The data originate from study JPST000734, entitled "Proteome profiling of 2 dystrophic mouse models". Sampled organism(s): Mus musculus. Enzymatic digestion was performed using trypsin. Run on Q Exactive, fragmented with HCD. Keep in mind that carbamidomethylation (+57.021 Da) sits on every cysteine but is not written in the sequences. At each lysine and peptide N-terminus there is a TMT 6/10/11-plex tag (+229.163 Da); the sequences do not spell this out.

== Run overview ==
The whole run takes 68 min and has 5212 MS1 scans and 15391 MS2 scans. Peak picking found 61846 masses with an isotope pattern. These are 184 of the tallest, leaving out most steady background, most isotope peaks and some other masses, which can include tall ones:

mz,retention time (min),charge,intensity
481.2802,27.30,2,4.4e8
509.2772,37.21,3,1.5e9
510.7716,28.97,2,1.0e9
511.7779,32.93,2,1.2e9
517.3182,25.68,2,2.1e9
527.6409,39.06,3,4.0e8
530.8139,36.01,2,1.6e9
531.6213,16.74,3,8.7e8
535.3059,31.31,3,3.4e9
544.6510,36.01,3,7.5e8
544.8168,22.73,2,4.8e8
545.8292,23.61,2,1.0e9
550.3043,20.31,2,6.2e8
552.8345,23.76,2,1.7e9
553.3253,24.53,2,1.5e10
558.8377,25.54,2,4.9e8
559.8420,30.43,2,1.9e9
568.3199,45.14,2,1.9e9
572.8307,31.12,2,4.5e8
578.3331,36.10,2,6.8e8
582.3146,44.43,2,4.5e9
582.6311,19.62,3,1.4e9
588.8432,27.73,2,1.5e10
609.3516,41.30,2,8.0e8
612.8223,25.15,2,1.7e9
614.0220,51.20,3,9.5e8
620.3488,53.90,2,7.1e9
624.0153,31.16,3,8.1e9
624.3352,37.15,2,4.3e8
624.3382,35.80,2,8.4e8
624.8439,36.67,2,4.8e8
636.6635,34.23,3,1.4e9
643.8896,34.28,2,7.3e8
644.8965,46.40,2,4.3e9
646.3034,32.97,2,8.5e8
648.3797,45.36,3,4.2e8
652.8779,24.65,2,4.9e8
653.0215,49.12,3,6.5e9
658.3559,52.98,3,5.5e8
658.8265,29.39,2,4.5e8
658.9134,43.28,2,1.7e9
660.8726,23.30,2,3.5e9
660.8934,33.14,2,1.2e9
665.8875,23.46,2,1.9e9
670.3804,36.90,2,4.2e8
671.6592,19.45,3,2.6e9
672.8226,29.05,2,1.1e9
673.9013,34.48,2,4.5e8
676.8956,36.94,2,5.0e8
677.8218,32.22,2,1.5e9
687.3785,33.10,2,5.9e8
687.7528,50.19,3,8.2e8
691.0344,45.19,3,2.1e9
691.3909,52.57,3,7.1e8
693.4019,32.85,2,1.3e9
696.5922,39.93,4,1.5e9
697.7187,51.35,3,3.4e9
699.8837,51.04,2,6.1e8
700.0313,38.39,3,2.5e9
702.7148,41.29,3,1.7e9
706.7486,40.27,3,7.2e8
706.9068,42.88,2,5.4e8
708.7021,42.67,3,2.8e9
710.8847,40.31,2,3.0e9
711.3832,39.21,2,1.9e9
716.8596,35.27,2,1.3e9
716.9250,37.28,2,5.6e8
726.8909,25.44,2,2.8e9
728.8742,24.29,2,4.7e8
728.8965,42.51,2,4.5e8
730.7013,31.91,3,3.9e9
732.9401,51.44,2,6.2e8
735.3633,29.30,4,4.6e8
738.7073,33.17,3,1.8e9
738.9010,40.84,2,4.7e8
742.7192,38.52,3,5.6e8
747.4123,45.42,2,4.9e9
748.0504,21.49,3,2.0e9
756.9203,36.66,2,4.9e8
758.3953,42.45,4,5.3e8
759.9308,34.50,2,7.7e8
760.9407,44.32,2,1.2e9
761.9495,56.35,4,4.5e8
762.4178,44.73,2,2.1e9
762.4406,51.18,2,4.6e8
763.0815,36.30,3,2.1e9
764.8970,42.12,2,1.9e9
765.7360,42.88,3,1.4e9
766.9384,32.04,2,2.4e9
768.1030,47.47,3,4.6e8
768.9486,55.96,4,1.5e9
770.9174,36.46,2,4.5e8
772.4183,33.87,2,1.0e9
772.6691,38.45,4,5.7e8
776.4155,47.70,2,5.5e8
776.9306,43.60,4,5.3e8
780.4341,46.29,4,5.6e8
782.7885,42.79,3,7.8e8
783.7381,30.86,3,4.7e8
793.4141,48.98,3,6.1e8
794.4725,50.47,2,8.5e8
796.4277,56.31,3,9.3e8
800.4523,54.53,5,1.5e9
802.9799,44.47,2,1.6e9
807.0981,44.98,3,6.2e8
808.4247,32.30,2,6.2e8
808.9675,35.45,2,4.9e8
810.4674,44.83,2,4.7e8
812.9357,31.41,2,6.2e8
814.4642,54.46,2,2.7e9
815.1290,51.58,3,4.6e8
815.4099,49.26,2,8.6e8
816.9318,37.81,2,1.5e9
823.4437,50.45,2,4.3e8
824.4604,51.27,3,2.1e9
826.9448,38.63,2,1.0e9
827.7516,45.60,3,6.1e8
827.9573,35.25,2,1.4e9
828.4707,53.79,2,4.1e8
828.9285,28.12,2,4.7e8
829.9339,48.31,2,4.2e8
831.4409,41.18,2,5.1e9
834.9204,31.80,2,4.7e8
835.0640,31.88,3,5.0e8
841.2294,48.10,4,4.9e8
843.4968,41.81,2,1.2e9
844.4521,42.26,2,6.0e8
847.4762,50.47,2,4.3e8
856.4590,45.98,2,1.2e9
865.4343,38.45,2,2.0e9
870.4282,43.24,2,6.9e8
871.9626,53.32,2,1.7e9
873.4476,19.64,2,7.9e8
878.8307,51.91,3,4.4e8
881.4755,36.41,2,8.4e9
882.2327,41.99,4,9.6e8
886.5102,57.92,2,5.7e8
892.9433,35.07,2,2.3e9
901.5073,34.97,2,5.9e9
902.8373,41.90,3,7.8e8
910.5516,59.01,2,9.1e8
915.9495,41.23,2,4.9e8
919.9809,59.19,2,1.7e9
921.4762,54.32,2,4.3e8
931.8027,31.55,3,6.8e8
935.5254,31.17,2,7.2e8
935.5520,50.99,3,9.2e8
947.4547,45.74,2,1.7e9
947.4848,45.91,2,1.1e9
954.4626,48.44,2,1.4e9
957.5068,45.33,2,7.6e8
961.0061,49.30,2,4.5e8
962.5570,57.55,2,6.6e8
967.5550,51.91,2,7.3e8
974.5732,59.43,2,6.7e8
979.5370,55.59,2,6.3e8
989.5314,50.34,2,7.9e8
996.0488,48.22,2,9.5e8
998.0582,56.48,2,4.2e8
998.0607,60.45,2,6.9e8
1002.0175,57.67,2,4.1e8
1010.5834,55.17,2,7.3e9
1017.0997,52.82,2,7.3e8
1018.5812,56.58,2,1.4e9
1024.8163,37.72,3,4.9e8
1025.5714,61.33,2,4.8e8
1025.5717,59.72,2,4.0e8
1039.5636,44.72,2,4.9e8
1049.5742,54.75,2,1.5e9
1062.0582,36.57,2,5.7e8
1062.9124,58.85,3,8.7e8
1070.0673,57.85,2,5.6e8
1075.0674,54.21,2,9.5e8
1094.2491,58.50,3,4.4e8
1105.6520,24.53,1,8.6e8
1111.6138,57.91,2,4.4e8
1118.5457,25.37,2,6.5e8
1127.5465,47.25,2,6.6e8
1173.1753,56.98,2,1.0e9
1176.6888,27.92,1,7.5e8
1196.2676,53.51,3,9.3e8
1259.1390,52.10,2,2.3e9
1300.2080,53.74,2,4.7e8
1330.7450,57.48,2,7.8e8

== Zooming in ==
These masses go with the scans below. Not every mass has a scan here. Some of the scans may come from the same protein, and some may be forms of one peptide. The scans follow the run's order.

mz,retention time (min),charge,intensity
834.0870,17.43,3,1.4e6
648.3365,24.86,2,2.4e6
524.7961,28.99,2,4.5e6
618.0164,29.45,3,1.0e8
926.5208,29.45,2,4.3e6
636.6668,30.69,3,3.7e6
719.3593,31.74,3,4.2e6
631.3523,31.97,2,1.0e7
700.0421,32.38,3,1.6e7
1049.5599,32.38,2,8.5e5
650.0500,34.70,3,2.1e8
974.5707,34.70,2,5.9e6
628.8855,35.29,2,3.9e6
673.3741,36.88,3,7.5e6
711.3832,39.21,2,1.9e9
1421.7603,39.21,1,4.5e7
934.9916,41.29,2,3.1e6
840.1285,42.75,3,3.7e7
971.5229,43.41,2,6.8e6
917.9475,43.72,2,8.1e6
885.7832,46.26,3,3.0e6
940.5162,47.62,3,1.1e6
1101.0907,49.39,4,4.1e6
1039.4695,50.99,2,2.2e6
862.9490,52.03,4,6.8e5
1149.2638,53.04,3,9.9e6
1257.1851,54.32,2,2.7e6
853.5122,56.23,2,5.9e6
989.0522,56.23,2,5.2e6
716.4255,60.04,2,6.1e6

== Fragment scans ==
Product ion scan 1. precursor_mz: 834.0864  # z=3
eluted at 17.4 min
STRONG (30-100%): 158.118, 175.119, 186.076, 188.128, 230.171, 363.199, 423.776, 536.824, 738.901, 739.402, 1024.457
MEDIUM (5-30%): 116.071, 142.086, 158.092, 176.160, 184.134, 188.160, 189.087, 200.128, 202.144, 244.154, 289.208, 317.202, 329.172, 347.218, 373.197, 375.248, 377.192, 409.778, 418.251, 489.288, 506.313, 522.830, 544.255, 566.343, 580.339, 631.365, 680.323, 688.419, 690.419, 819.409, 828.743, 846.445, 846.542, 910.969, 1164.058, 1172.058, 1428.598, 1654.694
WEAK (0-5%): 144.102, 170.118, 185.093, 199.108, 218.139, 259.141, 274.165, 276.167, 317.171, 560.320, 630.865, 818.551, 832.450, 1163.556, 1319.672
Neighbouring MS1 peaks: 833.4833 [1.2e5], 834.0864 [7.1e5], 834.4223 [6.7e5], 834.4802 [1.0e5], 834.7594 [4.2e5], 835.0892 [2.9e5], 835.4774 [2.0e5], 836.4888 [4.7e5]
Matches:
- STAKPESTTN(+0.98)SQETTDSTR | 98%
Protein: Proline rich basic protein 1 (Prob1, A0A087WR45)
Peaks accounted for: [(158.092, "y1-NH3"), (175.119, "y1"), (189.087, "int. ST"), (230.171, "cleaved tag"), (259.141, "y2-NH3"), (276.167, "y2"), (289.208, "a1"), (317.202, "b1"), (363.199, "y3"), (418.251, "b2"), (423.776, "b4^2+"), (489.288, "b3"), (536.824, "b6^2+"), (580.339, "b7^2+"), (630.865, "b8^2+"), (680.323, "y6"), (738.901, "b10^2+"), (739.402, "b10^2+ iso1"), (818.551, "a4"), (846.445, "b12^2+"), (846.542, "b4"), (910.969, "b13^2+"), (1024.457, "y9"), (1428.598, "y13"), (1654.694, "y15")]

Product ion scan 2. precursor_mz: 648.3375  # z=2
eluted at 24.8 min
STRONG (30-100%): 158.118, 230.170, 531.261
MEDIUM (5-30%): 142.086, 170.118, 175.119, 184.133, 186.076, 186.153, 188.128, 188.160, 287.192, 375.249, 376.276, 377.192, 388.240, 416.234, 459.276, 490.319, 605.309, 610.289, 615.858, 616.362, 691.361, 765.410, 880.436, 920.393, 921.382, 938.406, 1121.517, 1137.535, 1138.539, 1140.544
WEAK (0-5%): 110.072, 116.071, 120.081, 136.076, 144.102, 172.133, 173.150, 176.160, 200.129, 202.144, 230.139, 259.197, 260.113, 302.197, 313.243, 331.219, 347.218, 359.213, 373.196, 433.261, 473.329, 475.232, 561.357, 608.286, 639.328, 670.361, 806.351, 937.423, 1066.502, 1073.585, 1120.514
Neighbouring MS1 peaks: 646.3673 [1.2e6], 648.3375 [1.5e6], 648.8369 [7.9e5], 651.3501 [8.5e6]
Matches:
- GEDGW(+31.99)NK | 90%
Protein: E3 SUMO-protein ligase RanBP2 (Ranbp2, Q9ERU9)
Peaks accounted for: [(230.170, "cleaved tag"), (259.197, "a1"), (287.192, "b1"), (376.276, "y1"), (388.240, "a2"), (416.234, "b2"), (490.319, "y2"), (531.261, "b3"), (639.328, "p-H2O^2+"), (691.361, "y3-NH3"), (765.410, "y4"), (806.351, "b5"), (880.436, "y5"), (920.393, "b6")]

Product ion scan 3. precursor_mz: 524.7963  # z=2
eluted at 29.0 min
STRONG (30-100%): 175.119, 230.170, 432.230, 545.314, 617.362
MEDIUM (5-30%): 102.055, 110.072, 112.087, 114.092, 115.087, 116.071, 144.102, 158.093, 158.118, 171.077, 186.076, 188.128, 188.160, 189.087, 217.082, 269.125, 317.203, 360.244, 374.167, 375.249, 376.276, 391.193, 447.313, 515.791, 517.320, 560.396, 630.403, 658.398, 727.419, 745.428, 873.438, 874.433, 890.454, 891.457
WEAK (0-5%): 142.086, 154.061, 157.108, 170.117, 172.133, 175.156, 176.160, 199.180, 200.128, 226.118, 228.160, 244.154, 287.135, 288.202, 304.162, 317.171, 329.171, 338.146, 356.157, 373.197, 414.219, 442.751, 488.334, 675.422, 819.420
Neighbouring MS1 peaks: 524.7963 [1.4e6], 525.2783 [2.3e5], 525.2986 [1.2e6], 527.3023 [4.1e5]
Matches:
- SDLISER | 99%
Protein: Polyunsaturated fatty acid lipoxygenase ALOX15 (Alox15, P39654)
Peaks accounted for: [(102.055, "Imm-E"), (112.087, "Imm-R-NH3"), (157.108, "y1-H2O"), (158.093, "y1-NH3"), (175.119, "y1"), (189.087, "int. SE-CO"), (217.082, "int. SE"), (230.170, "cleaved tag"), (287.135, "y2-NH3"), (304.162, "y2"), (317.203, "b1"), (374.167, "y3-NH3"), (391.193, "y3"), (414.219, "b2-H2O"), (432.230, "b2"), (515.791, "p-H2O^2+"), (517.320, "a3"), (545.314, "b3"), (617.362, "y5"), (630.403, "a4"), (658.398, "b4"), (727.419, "b5-H2O"), (745.428, "b5")]

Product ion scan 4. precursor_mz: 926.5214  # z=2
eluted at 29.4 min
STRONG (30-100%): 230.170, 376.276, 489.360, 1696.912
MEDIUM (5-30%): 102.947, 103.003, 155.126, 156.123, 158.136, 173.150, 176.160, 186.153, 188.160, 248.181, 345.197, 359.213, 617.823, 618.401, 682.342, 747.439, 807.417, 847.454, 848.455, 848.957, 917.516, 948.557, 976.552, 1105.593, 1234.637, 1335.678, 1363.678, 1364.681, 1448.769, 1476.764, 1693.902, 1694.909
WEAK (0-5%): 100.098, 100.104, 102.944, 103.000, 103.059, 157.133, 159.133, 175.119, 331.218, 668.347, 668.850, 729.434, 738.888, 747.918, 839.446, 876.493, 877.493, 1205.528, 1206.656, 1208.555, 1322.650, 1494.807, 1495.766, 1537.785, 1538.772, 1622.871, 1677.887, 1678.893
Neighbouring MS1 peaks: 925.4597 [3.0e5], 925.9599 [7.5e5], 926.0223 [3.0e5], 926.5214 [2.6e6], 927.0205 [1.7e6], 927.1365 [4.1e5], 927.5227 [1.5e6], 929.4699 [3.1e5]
Matches:
- ED(-18.01)KYEEEIK | 85%
Protein: Tropomyosin alpha-1 chain (Tpm1, P58771) (or a close relative)
Peaks accounted for: [(230.170, "cleaved tag"), (331.218, "a1"), (359.213, "b1"), (376.276, "y1"), (489.360, "y2"), (617.823, "b6^2+"), (618.401, "y3"), (682.342, "b7^2+"), (729.434, "y4-H2O"), (738.888, "b8^2+"), (747.439, "y4"), (876.493, "y5"), (877.493, "y5 iso1"), (917.516, "p-H2O^2+"), (948.557, "a4"), (976.552, "b4"), (1105.593, "b5"), (1234.637, "b6"), (1335.678, "a7"), (1363.678, "b7"), (1364.681, "b7 iso1"), (1448.769, "a8"), (1476.764, "b8")]

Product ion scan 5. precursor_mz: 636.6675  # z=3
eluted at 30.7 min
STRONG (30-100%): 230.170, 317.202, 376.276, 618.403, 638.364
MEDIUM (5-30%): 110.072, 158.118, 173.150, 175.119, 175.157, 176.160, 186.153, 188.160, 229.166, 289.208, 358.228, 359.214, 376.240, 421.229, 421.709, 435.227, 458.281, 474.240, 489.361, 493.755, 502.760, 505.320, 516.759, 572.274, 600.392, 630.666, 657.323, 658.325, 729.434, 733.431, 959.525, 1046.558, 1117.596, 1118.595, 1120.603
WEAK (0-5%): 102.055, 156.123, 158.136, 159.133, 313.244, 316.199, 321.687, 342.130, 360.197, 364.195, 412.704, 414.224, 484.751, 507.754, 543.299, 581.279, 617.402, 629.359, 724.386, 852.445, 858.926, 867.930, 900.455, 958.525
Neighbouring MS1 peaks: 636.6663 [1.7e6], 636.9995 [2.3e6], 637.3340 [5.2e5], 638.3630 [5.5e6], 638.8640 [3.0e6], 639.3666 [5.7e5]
Relative to scan 4, the neutral mass is about 55.95 Da heavier. The peaks in common include scan 4's b1, y1, y2 and y3.
Matches:
- EDKYEEEIK with a calcium ion in place of two protons (+37.947 Da) (unlocalised) | 90%
Protein: Tropomyosin alpha-1 chain (Tpm1, P58771) (or a close relative)
Peaks accounted for: [(102.055, "Imm-E"), (230.170, "cleaved tag"), (359.214, "b1"), (376.276, "y1"), (435.227, "b3^2+"), (489.361, "y2"), (507.754, "b4-H2O^2+"), (516.759, "b4^2+"), (572.274, "b5-H2O^2+"), (581.279, "b5^2+"), (600.392, "y3-H2O"), (618.403, "y3"), (630.666, "p-H2O^3+"), (729.434, "y4-H2O")]

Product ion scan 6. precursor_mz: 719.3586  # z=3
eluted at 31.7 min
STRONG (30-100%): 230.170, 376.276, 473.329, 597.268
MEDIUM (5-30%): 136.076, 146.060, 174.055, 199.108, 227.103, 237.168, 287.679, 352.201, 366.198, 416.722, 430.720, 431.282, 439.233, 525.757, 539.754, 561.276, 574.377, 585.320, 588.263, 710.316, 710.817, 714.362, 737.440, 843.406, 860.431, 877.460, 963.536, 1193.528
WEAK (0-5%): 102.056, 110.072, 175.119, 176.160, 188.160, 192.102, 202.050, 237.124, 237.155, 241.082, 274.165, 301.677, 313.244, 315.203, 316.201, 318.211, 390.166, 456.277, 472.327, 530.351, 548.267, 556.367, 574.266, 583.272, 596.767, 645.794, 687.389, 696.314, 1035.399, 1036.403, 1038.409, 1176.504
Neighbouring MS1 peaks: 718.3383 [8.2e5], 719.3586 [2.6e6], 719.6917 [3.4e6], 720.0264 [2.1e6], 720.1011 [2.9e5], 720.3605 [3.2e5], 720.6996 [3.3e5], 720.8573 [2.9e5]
Matches:
- SREEEW(+31.99)DPEYTPK | 90%
Protein: Thyroid hormone receptor-associated protein 3 (Thrap3, Q569Z6)
Peaks accounted for: [(102.056, "Imm-E"), (136.076, "Imm-Y"), (199.108, "int. TP"), (227.103, "int. PE"), (230.170, "cleaved tag"), (237.155, "b2^2+"), (237.168, "y2^2+"), (301.677, "b3^2+"), (366.198, "b4^2+"), (376.276, "y1"), (390.166, "int. PEY"), (430.720, "b5^2+"), (456.277, "b2-NH3"), (473.329, "y2"), (539.754, "b6^2+"), (556.367, "y3-H2O"), (574.377, "y3"), (585.320, "b3-NH3"), (588.263, "b7-H2O^2+"), (597.268, "b7^2+"), (645.794, "b8^2+"), (710.316, "b9^2+"), (710.817, "b9^2+ iso1"), (714.362, "b4-NH3"), (737.440, "y4"), (843.406, "b5-NH3"), (860.431, "b5"), (963.536, "y6"), (1176.504, "b7-NH3"), (1193.528, "b7")]

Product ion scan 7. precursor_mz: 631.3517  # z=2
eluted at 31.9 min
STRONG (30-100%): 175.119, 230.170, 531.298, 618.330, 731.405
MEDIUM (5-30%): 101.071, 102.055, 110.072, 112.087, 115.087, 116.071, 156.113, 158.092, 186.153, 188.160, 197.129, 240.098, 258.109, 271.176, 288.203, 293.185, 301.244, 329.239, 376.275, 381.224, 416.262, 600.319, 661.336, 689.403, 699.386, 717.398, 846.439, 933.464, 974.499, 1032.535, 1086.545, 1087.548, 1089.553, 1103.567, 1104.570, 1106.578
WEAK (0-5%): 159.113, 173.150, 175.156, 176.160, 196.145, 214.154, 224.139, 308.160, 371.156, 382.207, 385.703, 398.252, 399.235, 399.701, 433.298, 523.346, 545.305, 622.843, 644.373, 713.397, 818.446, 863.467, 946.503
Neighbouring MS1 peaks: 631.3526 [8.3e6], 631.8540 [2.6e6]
Matches:
- VSDSVEQLR | 99%
Protein: Mitochondrial import receptor subunit TOM34 (Tomm34, Q9CYG7)
Peaks accounted for: [(101.071, "Imm-Q"), (102.055, "Imm-E"), (112.087, "Imm-R-NH3"), (158.092, "y1-NH3"), (175.119, "y1"), (230.170, "cleaved tag"), (240.098, "int. EQ-H2O"), (258.109, "int. EQ"), (271.176, "y2-NH3"), (288.203, "y2"), (301.244, "a1"), (329.239, "b1"), (398.252, "y3-H2O"), (399.235, "y3-NH3"), (416.262, "y3"), (531.298, "b3"), (545.305, "y4"), (600.319, "b4-H2O"), (618.330, "b4"), (622.843, "p-NH3^2+"), (644.373, "y5"), (689.403, "a5"), (699.386, "b5-H2O"), (713.397, "y6-H2O"), (717.398, "b5"), (731.405, "y6"), (818.446, "a6"), (846.439, "b6"), (933.464, "y8"), (946.503, "a7"), (974.499, "b7")]

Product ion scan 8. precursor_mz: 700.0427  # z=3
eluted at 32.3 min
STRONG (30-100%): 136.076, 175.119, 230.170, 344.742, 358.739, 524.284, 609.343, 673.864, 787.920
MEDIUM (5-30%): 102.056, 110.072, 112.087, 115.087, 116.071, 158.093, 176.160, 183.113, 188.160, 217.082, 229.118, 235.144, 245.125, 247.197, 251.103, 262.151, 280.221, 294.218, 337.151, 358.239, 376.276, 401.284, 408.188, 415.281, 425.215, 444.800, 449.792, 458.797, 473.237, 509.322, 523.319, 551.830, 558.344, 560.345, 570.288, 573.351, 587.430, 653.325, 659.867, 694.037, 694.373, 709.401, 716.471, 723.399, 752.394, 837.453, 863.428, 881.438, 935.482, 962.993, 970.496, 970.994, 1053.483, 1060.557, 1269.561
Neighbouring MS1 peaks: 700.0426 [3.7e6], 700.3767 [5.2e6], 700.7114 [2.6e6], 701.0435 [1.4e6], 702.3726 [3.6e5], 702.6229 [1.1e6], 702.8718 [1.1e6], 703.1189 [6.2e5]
Matches:
- KEISEGDEVEVYSR | 99%
Protein: RNA-binding protein FXR1 (Fxr1, Q61584)
Peaks accounted for: [(102.056, "Imm-E"), (112.087, "Imm-R-NH3"), (136.076, "Imm-Y"), (158.093, "y1-NH3"), (175.119, "y1"), (217.082, "int. SE"), (229.118, "int. EV"), (230.170, "cleaved tag"), (245.125, "y2-NH3"), (251.103, "int. YS"), (262.151, "y2"), (294.218, "b1^2+"), (358.739, "b2^2+"), (408.188, "y3-NH3"), (415.281, "b3^2+"), (425.215, "y3"), (449.792, "b4-H2O^2+"), (458.797, "b4^2+"), (523.319, "b5^2+"), (524.284, "y4"), (551.830, "b6^2+"), (587.430, "b1"), (609.343, "b7^2+"), (653.325, "y5"), (673.864, "b8^2+"), (694.037, "p-H2O^3+"), (694.373, "p-H2O^3+ iso1"), (716.471, "b2"), (723.399, "b9^2+"), (752.394, "y6"), (787.920, "b10^2+"), (837.453, "b11^2+"), (863.428, "y7-H2O"), (881.438, "y7"), (1053.483, "y9"), (1269.561, "y11")]

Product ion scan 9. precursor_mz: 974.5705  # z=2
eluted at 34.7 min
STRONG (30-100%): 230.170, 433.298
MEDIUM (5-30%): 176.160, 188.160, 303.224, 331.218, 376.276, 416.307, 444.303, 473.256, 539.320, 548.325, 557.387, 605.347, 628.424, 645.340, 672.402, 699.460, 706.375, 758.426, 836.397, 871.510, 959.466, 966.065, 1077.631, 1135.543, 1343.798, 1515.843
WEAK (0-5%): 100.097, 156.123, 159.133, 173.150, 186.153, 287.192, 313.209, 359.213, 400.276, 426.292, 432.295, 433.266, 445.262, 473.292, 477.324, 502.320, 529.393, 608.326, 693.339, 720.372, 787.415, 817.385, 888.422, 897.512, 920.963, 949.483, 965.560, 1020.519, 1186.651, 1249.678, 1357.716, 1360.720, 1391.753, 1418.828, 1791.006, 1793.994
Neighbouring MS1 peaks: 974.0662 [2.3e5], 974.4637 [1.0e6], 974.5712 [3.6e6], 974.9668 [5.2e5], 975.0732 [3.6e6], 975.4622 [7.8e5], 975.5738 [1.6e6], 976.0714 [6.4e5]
Matches:
- TLLAAGDKDGDGK | 99%
Protein: Parvalbumin alpha (Pvalb, P32848)
Peaks accounted for: [(230.170, "cleaved tag"), (303.224, "a1"), (331.218, "b1"), (376.276, "y1"), (416.307, "a2"), (426.292, "b2-H2O"), (433.298, "y2"), (444.303, "b2"), (473.292, "int. DK"), (529.393, "a3"), (539.320, "y6^2+"), (548.325, "y3"), (557.387, "b3"), (605.347, "y4"), (628.424, "b4"), (645.340, "int. GDKD"), (672.402, "b9^2+"), (699.460, "b5"), (720.372, "y5"), (758.426, "b11^2+"), (871.510, "b7"), (965.560, "p-H2O^2+"), (966.065, "p-NH3^2+"), (1077.631, "y6"), (1249.678, "y8"), (1343.798, "b9"), (1391.753, "y10"), (1515.843, "b11")]

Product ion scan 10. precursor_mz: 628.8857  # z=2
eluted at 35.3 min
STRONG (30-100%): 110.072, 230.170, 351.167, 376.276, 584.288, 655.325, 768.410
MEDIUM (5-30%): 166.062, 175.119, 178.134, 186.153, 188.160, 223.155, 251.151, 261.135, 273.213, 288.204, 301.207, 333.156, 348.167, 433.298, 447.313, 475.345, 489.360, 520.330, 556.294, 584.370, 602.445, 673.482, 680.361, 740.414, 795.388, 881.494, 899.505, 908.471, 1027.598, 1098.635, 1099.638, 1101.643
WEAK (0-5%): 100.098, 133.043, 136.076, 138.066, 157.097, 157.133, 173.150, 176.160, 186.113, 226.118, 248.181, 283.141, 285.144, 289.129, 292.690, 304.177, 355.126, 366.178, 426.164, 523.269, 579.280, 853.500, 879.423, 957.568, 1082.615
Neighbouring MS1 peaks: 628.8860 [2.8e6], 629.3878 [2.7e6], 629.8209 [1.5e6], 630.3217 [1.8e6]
Matches:
- AD(-18.01)GEAILK | 85%
- ADGE(-18.01)AILK | 5%
Protein: Spermine synthase (Sms, P97355)
Peaks accounted for under the best match: [(230.170, "cleaved tag"), (273.213, "a1"), (301.207, "b1"), (355.126, "int. D(-18.01)GEA"), (376.276, "y1"), (489.360, "y2"), (556.294, "a4"), (584.288, "b4"), (602.445, "y3"), (655.325, "b5"), (673.482, "y4"), (740.414, "a6"), (768.410, "b6"), (853.500, "a7"), (881.494, "b7")]

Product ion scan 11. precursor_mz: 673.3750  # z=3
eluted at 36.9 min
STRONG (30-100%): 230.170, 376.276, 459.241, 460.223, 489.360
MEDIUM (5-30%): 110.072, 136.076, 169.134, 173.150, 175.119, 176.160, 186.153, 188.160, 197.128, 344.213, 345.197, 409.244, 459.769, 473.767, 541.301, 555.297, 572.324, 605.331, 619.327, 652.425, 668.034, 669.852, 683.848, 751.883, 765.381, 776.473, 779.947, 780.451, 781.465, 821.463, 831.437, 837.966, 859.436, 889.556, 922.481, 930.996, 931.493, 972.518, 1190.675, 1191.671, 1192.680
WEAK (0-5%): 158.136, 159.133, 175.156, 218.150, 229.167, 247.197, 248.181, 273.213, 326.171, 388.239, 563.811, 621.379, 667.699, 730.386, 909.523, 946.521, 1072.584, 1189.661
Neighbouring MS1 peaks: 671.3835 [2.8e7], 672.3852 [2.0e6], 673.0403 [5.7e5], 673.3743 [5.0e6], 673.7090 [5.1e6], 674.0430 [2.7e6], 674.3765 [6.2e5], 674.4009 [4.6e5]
Matches:
- DDKEYQEYLK | 99%
Protein: RNA guanine-N7 methyltransferase activating subunit (Ramac, Q9CQY2)
Peaks accounted for: [(136.076, "Imm-Y"), (230.170, "cleaved tag"), (345.197, "b1"), (376.276, "y1"), (409.244, "b3^2+"), (460.223, "b2"), (473.767, "b4^2+"), (489.360, "y2"), (555.297, "b5^2+"), (619.327, "b6^2+"), (652.425, "y3"), (667.699, "p-NH3^3+"), (668.034, "p-NH3^3+ iso1"), (683.848, "b7^2+"), (765.381, "b8^2+"), (779.947, "y8^2+"), (780.451, "y8^2+ iso1"), (781.465, "y4"), (909.523, "y5"), (946.521, "b4"), (1072.584, "y6")]

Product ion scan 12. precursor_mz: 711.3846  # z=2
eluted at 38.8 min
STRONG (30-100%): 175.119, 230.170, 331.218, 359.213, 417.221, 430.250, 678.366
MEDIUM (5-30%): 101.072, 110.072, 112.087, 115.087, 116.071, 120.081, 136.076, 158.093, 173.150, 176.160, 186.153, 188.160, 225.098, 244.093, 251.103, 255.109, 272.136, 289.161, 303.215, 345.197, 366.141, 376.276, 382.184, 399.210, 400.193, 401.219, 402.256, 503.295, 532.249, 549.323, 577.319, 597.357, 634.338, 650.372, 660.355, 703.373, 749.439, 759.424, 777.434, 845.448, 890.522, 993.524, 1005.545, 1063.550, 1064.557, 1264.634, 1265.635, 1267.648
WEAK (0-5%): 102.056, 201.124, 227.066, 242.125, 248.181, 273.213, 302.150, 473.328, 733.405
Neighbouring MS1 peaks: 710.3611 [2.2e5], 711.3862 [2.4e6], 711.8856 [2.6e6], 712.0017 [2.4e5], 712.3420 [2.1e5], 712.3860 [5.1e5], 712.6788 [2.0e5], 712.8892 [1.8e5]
Matches:
- EAFTVIDQNR | 99%
Protein: Myosin regulatory light chain 11 (Myl11, P97457)
Peaks accounted for: [(101.072, "Imm-Q"), (102.056, "Imm-E"), (112.087, "Imm-R-NH3"), (120.081, "Imm-F"), (158.093, "y1-NH3"), (175.119, "y1"), (201.124, "int. TV"), (230.170, "cleaved tag"), (244.093, "int. DQ"), (272.136, "y2-NH3"), (289.161, "y2"), (331.218, "a1"), (359.213, "b1"), (399.210, "y3-H2O"), (400.193, "y3-NH3"), (402.256, "a2"), (417.221, "y3"), (430.250, "b2"), (532.249, "y4"), (549.323, "a3"), (577.319, "b3"), (650.372, "a4"), (660.355, "b4-H2O"), (678.366, "b4"), (749.439, "a5"), (759.424, "b5-H2O"), (777.434, "b5"), (845.448, "y7"), (890.522, "b6"), (1005.545, "b7"), (1063.550, "y9"), (1064.557, "y9 iso1")]

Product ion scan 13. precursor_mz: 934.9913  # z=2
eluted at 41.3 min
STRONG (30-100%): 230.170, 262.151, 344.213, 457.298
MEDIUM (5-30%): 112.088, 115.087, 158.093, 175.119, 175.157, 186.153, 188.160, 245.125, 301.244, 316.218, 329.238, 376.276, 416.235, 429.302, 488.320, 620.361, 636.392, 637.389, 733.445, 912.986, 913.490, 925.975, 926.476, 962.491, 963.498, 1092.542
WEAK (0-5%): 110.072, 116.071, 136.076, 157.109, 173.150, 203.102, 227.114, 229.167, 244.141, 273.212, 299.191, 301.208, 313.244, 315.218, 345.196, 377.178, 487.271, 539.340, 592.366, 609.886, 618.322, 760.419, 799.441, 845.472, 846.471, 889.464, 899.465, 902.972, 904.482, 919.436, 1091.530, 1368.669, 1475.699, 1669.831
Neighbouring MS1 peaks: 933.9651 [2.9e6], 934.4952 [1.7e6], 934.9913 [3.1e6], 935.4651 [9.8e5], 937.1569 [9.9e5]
Matches:
- N(+0.98)LYREGSSIGAIDSR via the M+1 peak | 90%
Protein: Citrate synthase, mitochondrial (Cs, Q9CZU6)
Peaks accounted for: [(112.088, "Imm-R-NH3"), (136.076, "Imm-Y"), (157.109, "y1-H2O"), (158.093, "y1-NH3"), (175.119, "y1"), (230.170, "cleaved tag"), (244.141, "y2-H2O"), (245.125, "y2-NH3"), (262.151, "y2"), (345.196, "b1"), (377.178, "y3"), (618.322, "y6"), (760.419, "b4-NH3"), (889.464, "b5-NH3"), (925.975, "p-NH3^2+"), (926.476, "p-NH3^2+ iso1"), (962.491, "y10"), (963.498, "y10 iso1"), (1091.530, "y11"), (1092.542, "y11 iso1")]

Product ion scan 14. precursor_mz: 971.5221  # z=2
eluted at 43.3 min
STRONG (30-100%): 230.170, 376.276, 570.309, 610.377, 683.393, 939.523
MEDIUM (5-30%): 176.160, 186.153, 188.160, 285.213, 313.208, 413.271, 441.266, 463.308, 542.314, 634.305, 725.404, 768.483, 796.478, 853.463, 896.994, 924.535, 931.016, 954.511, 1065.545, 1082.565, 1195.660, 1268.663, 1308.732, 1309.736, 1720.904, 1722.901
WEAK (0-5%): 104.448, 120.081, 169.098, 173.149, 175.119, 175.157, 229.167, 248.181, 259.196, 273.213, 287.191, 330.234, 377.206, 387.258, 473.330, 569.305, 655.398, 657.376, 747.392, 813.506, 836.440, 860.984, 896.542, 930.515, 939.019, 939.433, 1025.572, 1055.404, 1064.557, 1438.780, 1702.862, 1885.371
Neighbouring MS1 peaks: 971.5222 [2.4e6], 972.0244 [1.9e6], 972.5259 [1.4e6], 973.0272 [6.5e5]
Matches:
- M(+15.99)QELLQTQDFSK | 99%
Protein: EH domain-containing protein 1 (Ehd1, Q9WVK4)
Peaks accounted for: [(120.081, "Imm-F"), (230.170, "cleaved tag"), (376.276, "y1"), (377.206, "b1"), (441.266, "b2-CH4SO"), (463.308, "y2"), (570.309, "b3-CH4SO"), (610.377, "y3"), (634.305, "b3"), (683.393, "b4-CH4SO"), (725.404, "y4"), (747.392, "b4"), (796.478, "b5-CH4SO"), (836.440, "y5-NH3"), (853.463, "y5"), (924.535, "b6-CH4SO"), (939.523, "p-CH4SO^2+"), (954.511, "y6"), (1064.557, "y7-H2O"), (1065.545, "y7-NH3"), (1082.565, "y7"), (1195.660, "y8"), (1268.663, "b9-CH4SO"), (1308.732, "y9"), (1309.736, "y9 iso1")]

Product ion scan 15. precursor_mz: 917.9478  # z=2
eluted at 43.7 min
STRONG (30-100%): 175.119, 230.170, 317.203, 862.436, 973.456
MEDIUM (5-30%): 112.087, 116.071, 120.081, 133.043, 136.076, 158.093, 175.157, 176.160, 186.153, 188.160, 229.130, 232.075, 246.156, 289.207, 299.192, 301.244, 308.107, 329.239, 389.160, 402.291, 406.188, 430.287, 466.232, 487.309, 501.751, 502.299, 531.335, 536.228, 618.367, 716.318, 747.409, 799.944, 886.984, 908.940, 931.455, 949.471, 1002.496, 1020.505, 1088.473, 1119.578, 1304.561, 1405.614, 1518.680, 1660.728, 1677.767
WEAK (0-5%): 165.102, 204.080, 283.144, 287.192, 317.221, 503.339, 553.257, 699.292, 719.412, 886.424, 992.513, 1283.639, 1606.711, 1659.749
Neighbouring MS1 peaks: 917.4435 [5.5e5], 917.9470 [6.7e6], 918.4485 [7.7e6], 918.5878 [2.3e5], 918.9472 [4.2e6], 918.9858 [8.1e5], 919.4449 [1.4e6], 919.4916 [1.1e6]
Matches:
- SLTSEDSAVYFCAR | 99%
Protein: Ighg protein (Ighg, Q8R3H6) (or a close relative)
Peaks accounted for: [(112.087, "Imm-R-NH3"), (120.081, "Imm-F"), (133.043, "Imm-C(cam)"), (136.076, "Imm-Y"), (158.093, "y1-NH3"), (175.119, "y1"), (204.080, "int. CA-CO"), (229.130, "y2-NH3"), (230.170, "cleaved tag"), (232.075, "int. CA"), (246.156, "y2"), (289.207, "a1"), (308.107, "int. FC"), (317.203, "b1"), (389.160, "y3-NH3"), (402.291, "a2"), (406.188, "y3"), (430.287, "b2"), (503.339, "a3"), (531.335, "b3"), (536.228, "y4-NH3"), (553.257, "y4"), (618.367, "b4"), (699.292, "y5-NH3"), (716.318, "y5"), (719.412, "a5"), (747.409, "b5"), (862.436, "b6"), (886.424, "y7"), (908.940, "p-H2O^2+"), (931.455, "b7-H2O"), (949.471, "b7"), (973.456, "y8"), (992.513, "a8"), (1002.496, "b8-H2O"), (1020.505, "b8"), (1119.578, "b9"), (1304.561, "y11"), (1405.614, "y12"), (1518.680, "y13")]

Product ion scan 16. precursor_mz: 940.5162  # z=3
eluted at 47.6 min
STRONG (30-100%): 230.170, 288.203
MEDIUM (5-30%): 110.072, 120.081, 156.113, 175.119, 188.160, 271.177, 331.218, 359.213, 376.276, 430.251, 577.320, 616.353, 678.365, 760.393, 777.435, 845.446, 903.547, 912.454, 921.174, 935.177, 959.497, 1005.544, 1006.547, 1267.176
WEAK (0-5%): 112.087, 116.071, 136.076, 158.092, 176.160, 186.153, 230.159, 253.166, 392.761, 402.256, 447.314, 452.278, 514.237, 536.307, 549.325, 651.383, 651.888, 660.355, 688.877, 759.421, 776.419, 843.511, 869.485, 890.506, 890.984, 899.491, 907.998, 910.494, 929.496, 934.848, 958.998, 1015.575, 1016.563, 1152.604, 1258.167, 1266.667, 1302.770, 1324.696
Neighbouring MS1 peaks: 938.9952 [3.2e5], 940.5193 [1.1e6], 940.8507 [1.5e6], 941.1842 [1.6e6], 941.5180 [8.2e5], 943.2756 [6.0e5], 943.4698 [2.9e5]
Compared with scan 12, this peptide measures about 1397.77 Da heavier. The peaks in common include scan 12's b1, b2, b3, b4, b5, b7 and y1.
Matches:
- EAFTVIDQNRDGIIDKE(+14.02)DLR | 70%
- EAFTVIDQNRDGIIDKED(+14.02)LR | 20%
Protein: Myosin regulatory light chain 11 (Myl11, P97457)
Peaks accounted for under the best match: [(112.087, "Imm-R-NH3"), (120.081, "Imm-F"), (158.092, "y1-NH3"), (175.119, "y1"), (230.170, "cleaved tag"), (271.177, "y2-NH3"), (288.203, "y2"), (331.218, "a1"), (359.213, "b1"), (402.256, "a2"), (430.251, "b2"), (452.278, "y5^2+"), (514.237, "int. DQNR"), (549.325, "a3"), (577.320, "b3"), (616.353, "int. DKE(+14.02)"), (651.383, "y9^2+"), (651.888, "y9^2+ iso1"), (660.355, "b4-H2O"), (678.365, "b4"), (759.421, "b5-H2O"), (777.435, "b5"), (899.491, "y13-NH3^2+"), (903.547, "y5"), (907.998, "y13^2+"), (934.848, "p-NH3^3+"), (935.177, "p-NH3^3+ iso1"), (958.998, "b15^2+"), (1005.544, "b7"), (1006.547, "b7 iso1"), (1258.167, "b18-NH3^2+"), (1266.667, "b18^2+")]

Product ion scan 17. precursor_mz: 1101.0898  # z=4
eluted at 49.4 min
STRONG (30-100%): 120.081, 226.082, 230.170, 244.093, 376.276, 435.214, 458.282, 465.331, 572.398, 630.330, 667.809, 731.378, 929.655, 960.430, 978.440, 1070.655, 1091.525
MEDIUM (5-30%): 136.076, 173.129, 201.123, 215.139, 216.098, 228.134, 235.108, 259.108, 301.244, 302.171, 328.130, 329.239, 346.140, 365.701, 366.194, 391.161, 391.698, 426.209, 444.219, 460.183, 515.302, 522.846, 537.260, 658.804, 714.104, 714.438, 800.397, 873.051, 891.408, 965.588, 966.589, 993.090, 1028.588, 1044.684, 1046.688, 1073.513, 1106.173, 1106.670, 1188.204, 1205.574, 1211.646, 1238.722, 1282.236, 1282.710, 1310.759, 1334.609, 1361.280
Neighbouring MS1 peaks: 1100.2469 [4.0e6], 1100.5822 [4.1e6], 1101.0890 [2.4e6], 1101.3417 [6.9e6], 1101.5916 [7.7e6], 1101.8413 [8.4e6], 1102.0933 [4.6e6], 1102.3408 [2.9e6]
Matches:
- VEGDTCSLNEFSITGSTYAPIGEVQKDDKPVK | 99%
Protein: Sarcoplasmic/endoplasmic reticulum calcium ATPase 2 (Atp2a2, O55143)
Peaks accounted for: [(120.081, "Imm-F"), (136.076, "Imm-Y"), (173.129, "int. SL-CO"), (201.123, "int. SL"), (215.139, "int. IT"), (216.098, "int. NE-CO"), (226.082, "int. NE-H2O"), (228.134, "int. LN"), (230.170, "cleaved tag"), (235.108, "int. FS"), (244.093, "int. NE"), (301.244, "a1"), (302.171, "int. SIT"), (329.239, "b1"), (376.276, "y1"), (391.161, "int. NEF"), (458.282, "b2"), (465.331, "y4^2+"), (515.302, "b3"), (522.846, "y5^2+"), (572.398, "y3"), (630.330, "b4"), (714.104, "y13^3+"), (714.438, "int. EVQK"), (731.378, "b5"), (891.408, "b6"), (929.655, "y4"), (960.430, "b7-H2O"), (965.588, "y11^2+"), (978.440, "b7"), (1044.684, "y5"), (1070.655, "y13^2+"), (1073.513, "b8-H2O"), (1091.525, "b8"), (1106.173, "y14^2+"), (1106.670, "y14^2+ iso1"), (1205.574, "b9"), (1334.609, "b10")]

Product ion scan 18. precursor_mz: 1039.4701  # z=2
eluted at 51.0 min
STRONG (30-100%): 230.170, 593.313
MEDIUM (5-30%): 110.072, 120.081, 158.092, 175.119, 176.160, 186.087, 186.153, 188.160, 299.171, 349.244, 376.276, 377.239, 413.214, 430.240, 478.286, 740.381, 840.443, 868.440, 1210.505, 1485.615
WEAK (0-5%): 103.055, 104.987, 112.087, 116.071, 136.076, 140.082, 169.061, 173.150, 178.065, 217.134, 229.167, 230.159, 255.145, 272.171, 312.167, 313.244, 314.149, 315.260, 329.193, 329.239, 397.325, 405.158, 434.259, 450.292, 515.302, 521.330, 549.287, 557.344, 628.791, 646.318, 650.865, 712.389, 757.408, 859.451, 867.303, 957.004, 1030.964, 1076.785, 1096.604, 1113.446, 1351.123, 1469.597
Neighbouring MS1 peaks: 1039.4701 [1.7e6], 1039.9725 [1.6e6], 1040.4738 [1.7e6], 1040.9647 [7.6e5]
Matches:
- FTDFQPFCCSETGPR | 99%
Protein: Serine/threonine-protein phosphatase 6 regulatory subunit 2 (Ppp6r2, Q8R3Q2)
Peaks accounted for: [(112.087, "Imm-R-NH3"), (120.081, "Imm-F"), (158.092, "y1-NH3"), (175.119, "y1"), (230.170, "cleaved tag"), (255.145, "y2-NH3"), (272.171, "y2"), (312.167, "y3-NH3"), (329.193, "y3"), (349.244, "a1"), (377.239, "b1"), (405.158, "int. PFC"), (413.214, "y4-NH3"), (430.240, "y4"), (450.292, "a2"), (478.286, "b2"), (593.313, "b3"), (646.318, "y6"), (712.389, "a4"), (740.381, "b4"), (840.443, "a5"), (868.440, "b5"), (1030.964, "p-NH3^2+"), (1113.446, "y9"), (1210.505, "y10"), (1485.615, "y12")]

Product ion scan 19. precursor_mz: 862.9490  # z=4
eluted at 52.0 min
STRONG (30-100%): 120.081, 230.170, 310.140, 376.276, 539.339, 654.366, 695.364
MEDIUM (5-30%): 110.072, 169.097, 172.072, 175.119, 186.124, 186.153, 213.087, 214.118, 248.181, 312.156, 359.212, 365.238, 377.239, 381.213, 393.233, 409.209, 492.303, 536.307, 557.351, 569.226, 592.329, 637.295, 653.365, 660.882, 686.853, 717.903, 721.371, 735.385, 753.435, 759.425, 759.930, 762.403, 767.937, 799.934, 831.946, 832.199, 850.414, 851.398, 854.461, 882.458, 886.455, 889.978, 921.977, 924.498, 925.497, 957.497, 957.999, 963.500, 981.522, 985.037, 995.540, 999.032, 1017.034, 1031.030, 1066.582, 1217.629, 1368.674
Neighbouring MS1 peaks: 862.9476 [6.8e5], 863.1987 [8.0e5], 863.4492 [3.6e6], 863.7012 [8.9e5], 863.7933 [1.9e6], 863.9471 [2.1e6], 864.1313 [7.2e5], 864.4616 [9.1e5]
Matches:
- FSQEEIKNM(+15.99)WAAFPPDVGGNVDYK via the M+3 peak | 70%
- FSQEEIKNMW(+15.99)AAFPPDVGGNVDYK via the M+3 peak | 25%
Protein: Myosin regulatory light chain 11 (Myl11, P97457)
Peaks accounted for under the best match: [(120.081, "Imm-F"), (172.072, "int. GN"), (186.124, "int. NV-CO"), (213.087, "int. PD"), (214.118, "int. NV"), (230.170, "cleaved tag"), (310.140, "int. PPD"), (312.156, "int. PDV"), (376.276, "y1"), (377.239, "b1"), (409.209, "int. PPDV"), (539.339, "y2"), (592.329, "b3"), (654.366, "y3"), (660.882, "b7^2+"), (686.853, "y11-NH3^2+"), (695.364, "y11^2+"), (717.903, "b8^2+"), (721.371, "b4"), (753.435, "y4"), (850.414, "b5"), (924.498, "y6"), (925.497, "y6 iso1"), (963.500, "b6"), (981.522, "y7")]

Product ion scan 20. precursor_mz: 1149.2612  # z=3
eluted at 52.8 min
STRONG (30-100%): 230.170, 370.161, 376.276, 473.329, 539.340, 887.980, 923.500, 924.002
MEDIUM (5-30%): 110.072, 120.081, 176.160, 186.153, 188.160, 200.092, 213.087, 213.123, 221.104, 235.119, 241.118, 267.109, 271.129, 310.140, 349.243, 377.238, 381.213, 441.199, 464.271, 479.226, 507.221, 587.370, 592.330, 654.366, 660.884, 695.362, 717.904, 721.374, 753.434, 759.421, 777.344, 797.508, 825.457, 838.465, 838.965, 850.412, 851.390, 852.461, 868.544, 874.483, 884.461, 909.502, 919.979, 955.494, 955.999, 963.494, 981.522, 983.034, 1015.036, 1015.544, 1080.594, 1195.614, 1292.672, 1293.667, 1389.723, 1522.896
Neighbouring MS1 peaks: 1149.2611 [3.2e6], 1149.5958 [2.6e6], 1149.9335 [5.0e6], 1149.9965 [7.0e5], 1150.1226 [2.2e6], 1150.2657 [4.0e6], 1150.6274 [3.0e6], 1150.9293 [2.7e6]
Matches:
- FSQEEIKNM(+15.99)WAAFPPDVGGNVDYK | 98%
Protein: Myosin regulatory light chain 11 (Myl11, P97457)
Peaks accounted for: [(120.081, "Imm-F"), (230.170, "cleaved tag"), (310.140, "int. PPD"), (349.243, "a1"), (376.276, "y1"), (377.238, "b1"), (464.271, "b2"), (539.340, "y2"), (592.330, "b3"), (654.366, "y3"), (660.884, "b7^2+"), (695.362, "y11^2+"), (717.904, "b8^2+"), (721.374, "b4"), (753.434, "y4"), (850.412, "b5"), (884.461, "b10^2+"), (919.979, "b11^2+"), (955.494, "b12^2+"), (955.999, "b12^2+ iso1"), (963.494, "b6"), (981.522, "y7"), (1080.594, "y8"), (1195.614, "y9"), (1292.672, "y10"), (1293.667, "y10 iso1"), (1389.723, "y11")]

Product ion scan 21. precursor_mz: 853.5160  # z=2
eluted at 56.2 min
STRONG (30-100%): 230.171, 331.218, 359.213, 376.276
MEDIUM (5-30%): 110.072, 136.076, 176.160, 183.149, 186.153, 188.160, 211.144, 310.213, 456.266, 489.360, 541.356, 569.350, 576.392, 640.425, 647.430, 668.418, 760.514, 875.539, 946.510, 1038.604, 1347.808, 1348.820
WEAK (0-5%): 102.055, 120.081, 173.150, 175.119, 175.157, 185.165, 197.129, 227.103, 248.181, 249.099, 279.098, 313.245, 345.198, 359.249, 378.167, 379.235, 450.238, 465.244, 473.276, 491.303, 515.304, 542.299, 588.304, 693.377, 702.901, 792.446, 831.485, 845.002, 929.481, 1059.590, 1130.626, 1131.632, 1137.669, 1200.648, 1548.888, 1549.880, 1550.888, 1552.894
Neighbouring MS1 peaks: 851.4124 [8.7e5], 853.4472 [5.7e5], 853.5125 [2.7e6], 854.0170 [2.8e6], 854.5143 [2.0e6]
Matches:
- EPLVYDLASLK | 99%
Protein: E3 ubiquitin-protein ligase RNF25 (Rnf25, Q9QZR0)
Peaks accounted for: [(102.055, "Imm-E"), (136.076, "Imm-Y"), (183.149, "int. PL-CO"), (211.144, "int. PL"), (230.171, "cleaved tag"), (279.098, "int. YD"), (310.213, "int. PLV"), (331.218, "a1"), (359.213, "b1"), (359.249, "y1-NH3"), (376.276, "y1"), (378.167, "int. VYD"), (456.266, "b2"), (473.276, "int. PLVY"), (489.360, "y2"), (541.356, "a3"), (569.350, "b3"), (576.392, "y3"), (588.304, "int. PLVYD"), (640.425, "a4"), (647.430, "y4"), (668.418, "b4"), (760.514, "y5"), (831.485, "b5"), (845.002, "p-NH3^2+"), (875.539, "y6"), (946.510, "b6"), (1038.604, "y7"), (1059.590, "b7"), (1130.626, "b8"), (1131.632, "b8 iso1"), (1137.669, "y8"), (1347.808, "y10"), (1348.820, "y10 iso1")]

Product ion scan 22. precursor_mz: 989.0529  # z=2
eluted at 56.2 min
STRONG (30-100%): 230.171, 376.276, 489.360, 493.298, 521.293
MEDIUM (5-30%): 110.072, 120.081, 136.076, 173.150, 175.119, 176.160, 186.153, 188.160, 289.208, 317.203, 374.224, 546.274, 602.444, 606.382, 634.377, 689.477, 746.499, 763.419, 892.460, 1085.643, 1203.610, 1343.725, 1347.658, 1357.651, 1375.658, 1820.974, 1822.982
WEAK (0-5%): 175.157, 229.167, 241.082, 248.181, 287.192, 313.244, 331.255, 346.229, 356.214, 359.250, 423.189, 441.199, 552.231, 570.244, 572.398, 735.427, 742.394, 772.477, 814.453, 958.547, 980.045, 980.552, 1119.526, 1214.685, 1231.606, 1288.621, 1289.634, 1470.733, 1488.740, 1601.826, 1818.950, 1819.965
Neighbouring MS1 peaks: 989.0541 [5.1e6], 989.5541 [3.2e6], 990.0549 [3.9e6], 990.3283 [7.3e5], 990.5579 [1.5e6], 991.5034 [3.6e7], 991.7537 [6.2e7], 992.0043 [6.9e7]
Matches:
- SGFIEED(-18.01)ELGSILK | 80%
- SGFIEEDE(-18.01)LGSILK | 5%
Protein: Parvalbumin alpha (Pvalb, P32848)
Peaks accounted for under the best match: [(120.081, "Imm-F"), (230.171, "cleaved tag"), (289.208, "a1"), (317.203, "b1"), (346.229, "a2"), (356.214, "b2-H2O"), (359.250, "y1-NH3"), (374.224, "b2"), (376.276, "y1"), (489.360, "y2"), (493.298, "a3"), (521.293, "b3"), (602.444, "y3"), (606.382, "a4"), (634.377, "b4"), (689.477, "y4"), (735.427, "a5"), (746.499, "y5"), (763.419, "b5"), (892.460, "b6"), (980.045, "p-H2O^2+"), (980.552, "p-H2O^2+ iso1"), (1085.643, "y8"), (1203.610, "a9"), (1214.685, "y9"), (1231.606, "b9"), (1288.621, "b10"), (1289.634, "b10 iso1"), (1343.725, "y10"), (1347.658, "a11"), (1357.651, "b11-H2O"), (1375.658, "b11"), (1470.733, "b12-H2O"), (1488.740, "b12"), (1601.826, "b13")]

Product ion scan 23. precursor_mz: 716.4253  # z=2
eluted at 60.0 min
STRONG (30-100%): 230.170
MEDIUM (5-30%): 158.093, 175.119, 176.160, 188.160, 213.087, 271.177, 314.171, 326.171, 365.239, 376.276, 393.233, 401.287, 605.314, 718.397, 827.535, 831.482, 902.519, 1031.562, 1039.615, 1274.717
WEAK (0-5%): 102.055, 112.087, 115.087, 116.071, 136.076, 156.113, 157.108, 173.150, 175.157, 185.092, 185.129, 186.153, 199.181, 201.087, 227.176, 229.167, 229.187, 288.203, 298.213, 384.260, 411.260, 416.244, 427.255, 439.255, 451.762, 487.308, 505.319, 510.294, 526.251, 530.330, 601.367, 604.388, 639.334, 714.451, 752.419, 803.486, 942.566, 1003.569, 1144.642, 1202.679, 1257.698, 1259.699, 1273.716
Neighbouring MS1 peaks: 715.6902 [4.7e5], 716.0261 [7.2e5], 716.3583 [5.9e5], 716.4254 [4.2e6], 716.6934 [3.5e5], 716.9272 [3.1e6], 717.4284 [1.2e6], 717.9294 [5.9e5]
Matches:
- YPDLIAELLR | 99%
Protein: Dipeptidase 1 (Dpep1, P31428)
Peaks accounted for: [(102.055, "Imm-E"), (112.087, "Imm-R-NH3"), (136.076, "Imm-Y"), (157.108, "y1-H2O"), (158.093, "y1-NH3"), (175.119, "y1"), (185.092, "int. PD-CO"), (185.129, "int. IA"), (199.181, "int. LI-CO"), (201.087, "int. AE"), (213.087, "int. PD"), (227.176, "int. LI"), (230.170, "cleaved tag"), (271.177, "y2-NH3"), (288.203, "y2"), (298.213, "int. LIA"), (314.171, "int. IAE"), (326.171, "int. PDL"), (365.239, "a1"), (384.260, "y3-NH3"), (393.233, "b1"), (401.287, "y3"), (427.255, "int. LIAE"), (439.255, "int. PDLI"), (510.294, "int. PDLIA"), (530.330, "y4"), (601.367, "y5"), (605.314, "b3"), (639.334, "int. PDLIAE"), (714.451, "y6"), (718.397, "b4"), (803.486, "a5"), (827.535, "y7"), (831.482, "b5"), (902.519, "b6"), (942.566, "y8"), (1003.569, "a7"), (1031.562, "b7"), (1039.615, "y9"), (1144.642, "b8")]

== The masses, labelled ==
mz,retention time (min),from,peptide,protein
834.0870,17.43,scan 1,STAKPESTTN(+0.98)SQETTDSTR,Prob1
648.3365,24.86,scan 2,GEDGW(+31.99)NK,Ranbp2
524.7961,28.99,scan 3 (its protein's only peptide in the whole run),SDLISER,Alox15 (rests on one peptide)
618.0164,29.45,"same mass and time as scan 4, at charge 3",ED(-18.01)KYEEEIK,Tpm1 (or a close relative)
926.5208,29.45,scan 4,ED(-18.01)KYEEEIK,Tpm1 (or a close relative)
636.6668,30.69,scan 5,EDKYEEEIK + a calcium ion in place of two protons (+37.947 Da) (site open),Tpm1 (or a close relative)
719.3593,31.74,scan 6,SREEEW(+31.99)DPEYTPK,Thrap3
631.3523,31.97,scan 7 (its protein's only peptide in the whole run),VSDSVEQLR,Tomm34 (rests on one peptide)
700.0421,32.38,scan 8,KEISEGDEVEVYSR,Fxr1
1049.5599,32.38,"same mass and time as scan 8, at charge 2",KEISEGDEVEVYSR,Fxr1
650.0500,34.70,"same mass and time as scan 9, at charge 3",TLLAAGDKDGDGK,Pvalb
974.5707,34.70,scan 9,TLLAAGDKDGDGK,Pvalb
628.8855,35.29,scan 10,AD(-18.01)GEAILK (site uncertain),Sms
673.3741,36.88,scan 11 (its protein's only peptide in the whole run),DDKEYQEYLK,Ramac (rests on one peptide)
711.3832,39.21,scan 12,EAFTVIDQNR,Myl11
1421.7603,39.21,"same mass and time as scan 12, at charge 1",EAFTVIDQNR,Myl11
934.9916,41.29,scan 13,N(+0.98)LYREGSSIGAIDSR via the M+1 peak,Cs
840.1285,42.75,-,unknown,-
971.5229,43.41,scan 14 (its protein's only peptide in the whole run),M(+15.99)QELLQTQDFSK,Ehd1 (rests on one peptide)
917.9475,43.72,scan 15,SLTSEDSAVYFCAR,Ighg (or a close relative)
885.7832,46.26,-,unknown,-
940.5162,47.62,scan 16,EAFTVIDQNRDGIIDKE(+14.02)DLR (site uncertain),Myl11
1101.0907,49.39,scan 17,VEGDTCSLNEFSITGSTYAPIGEVQKDDKPVK,Atp2a2
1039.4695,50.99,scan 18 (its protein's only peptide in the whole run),FTDFQPFCCSETGPR,Ppp6r2 (rests on one peptide)
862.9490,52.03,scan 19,FSQEEIKNM(+15.99)WAAFPPDVGGNVDYK via the M+3 peak (site uncertain),Myl11
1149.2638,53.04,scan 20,FSQEEIKNM(+15.99)WAAFPPDVGGNVDYK,Myl11
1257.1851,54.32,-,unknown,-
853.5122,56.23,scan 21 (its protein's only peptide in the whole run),EPLVYDLASLK,Rnf25 (rests on one peptide)
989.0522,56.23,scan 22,SGFIEED(-18.01)ELGSILK (site uncertain),Pvalb
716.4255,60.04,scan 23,YPDLIAELLR,Dpep1

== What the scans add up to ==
- Scans 9 and 22: 2 peptides of Parvalbumin alpha (Pvalb, P32848). These scans cover residues 56-69 and 85-97 of its 110 residues.
- Scans 12, 16, 19 and 20: 3 peptides of Myosin regulatory light chain 11 (Myl11, P97457). These scans cover residues 32-51 and 131-154 of its 169 residues.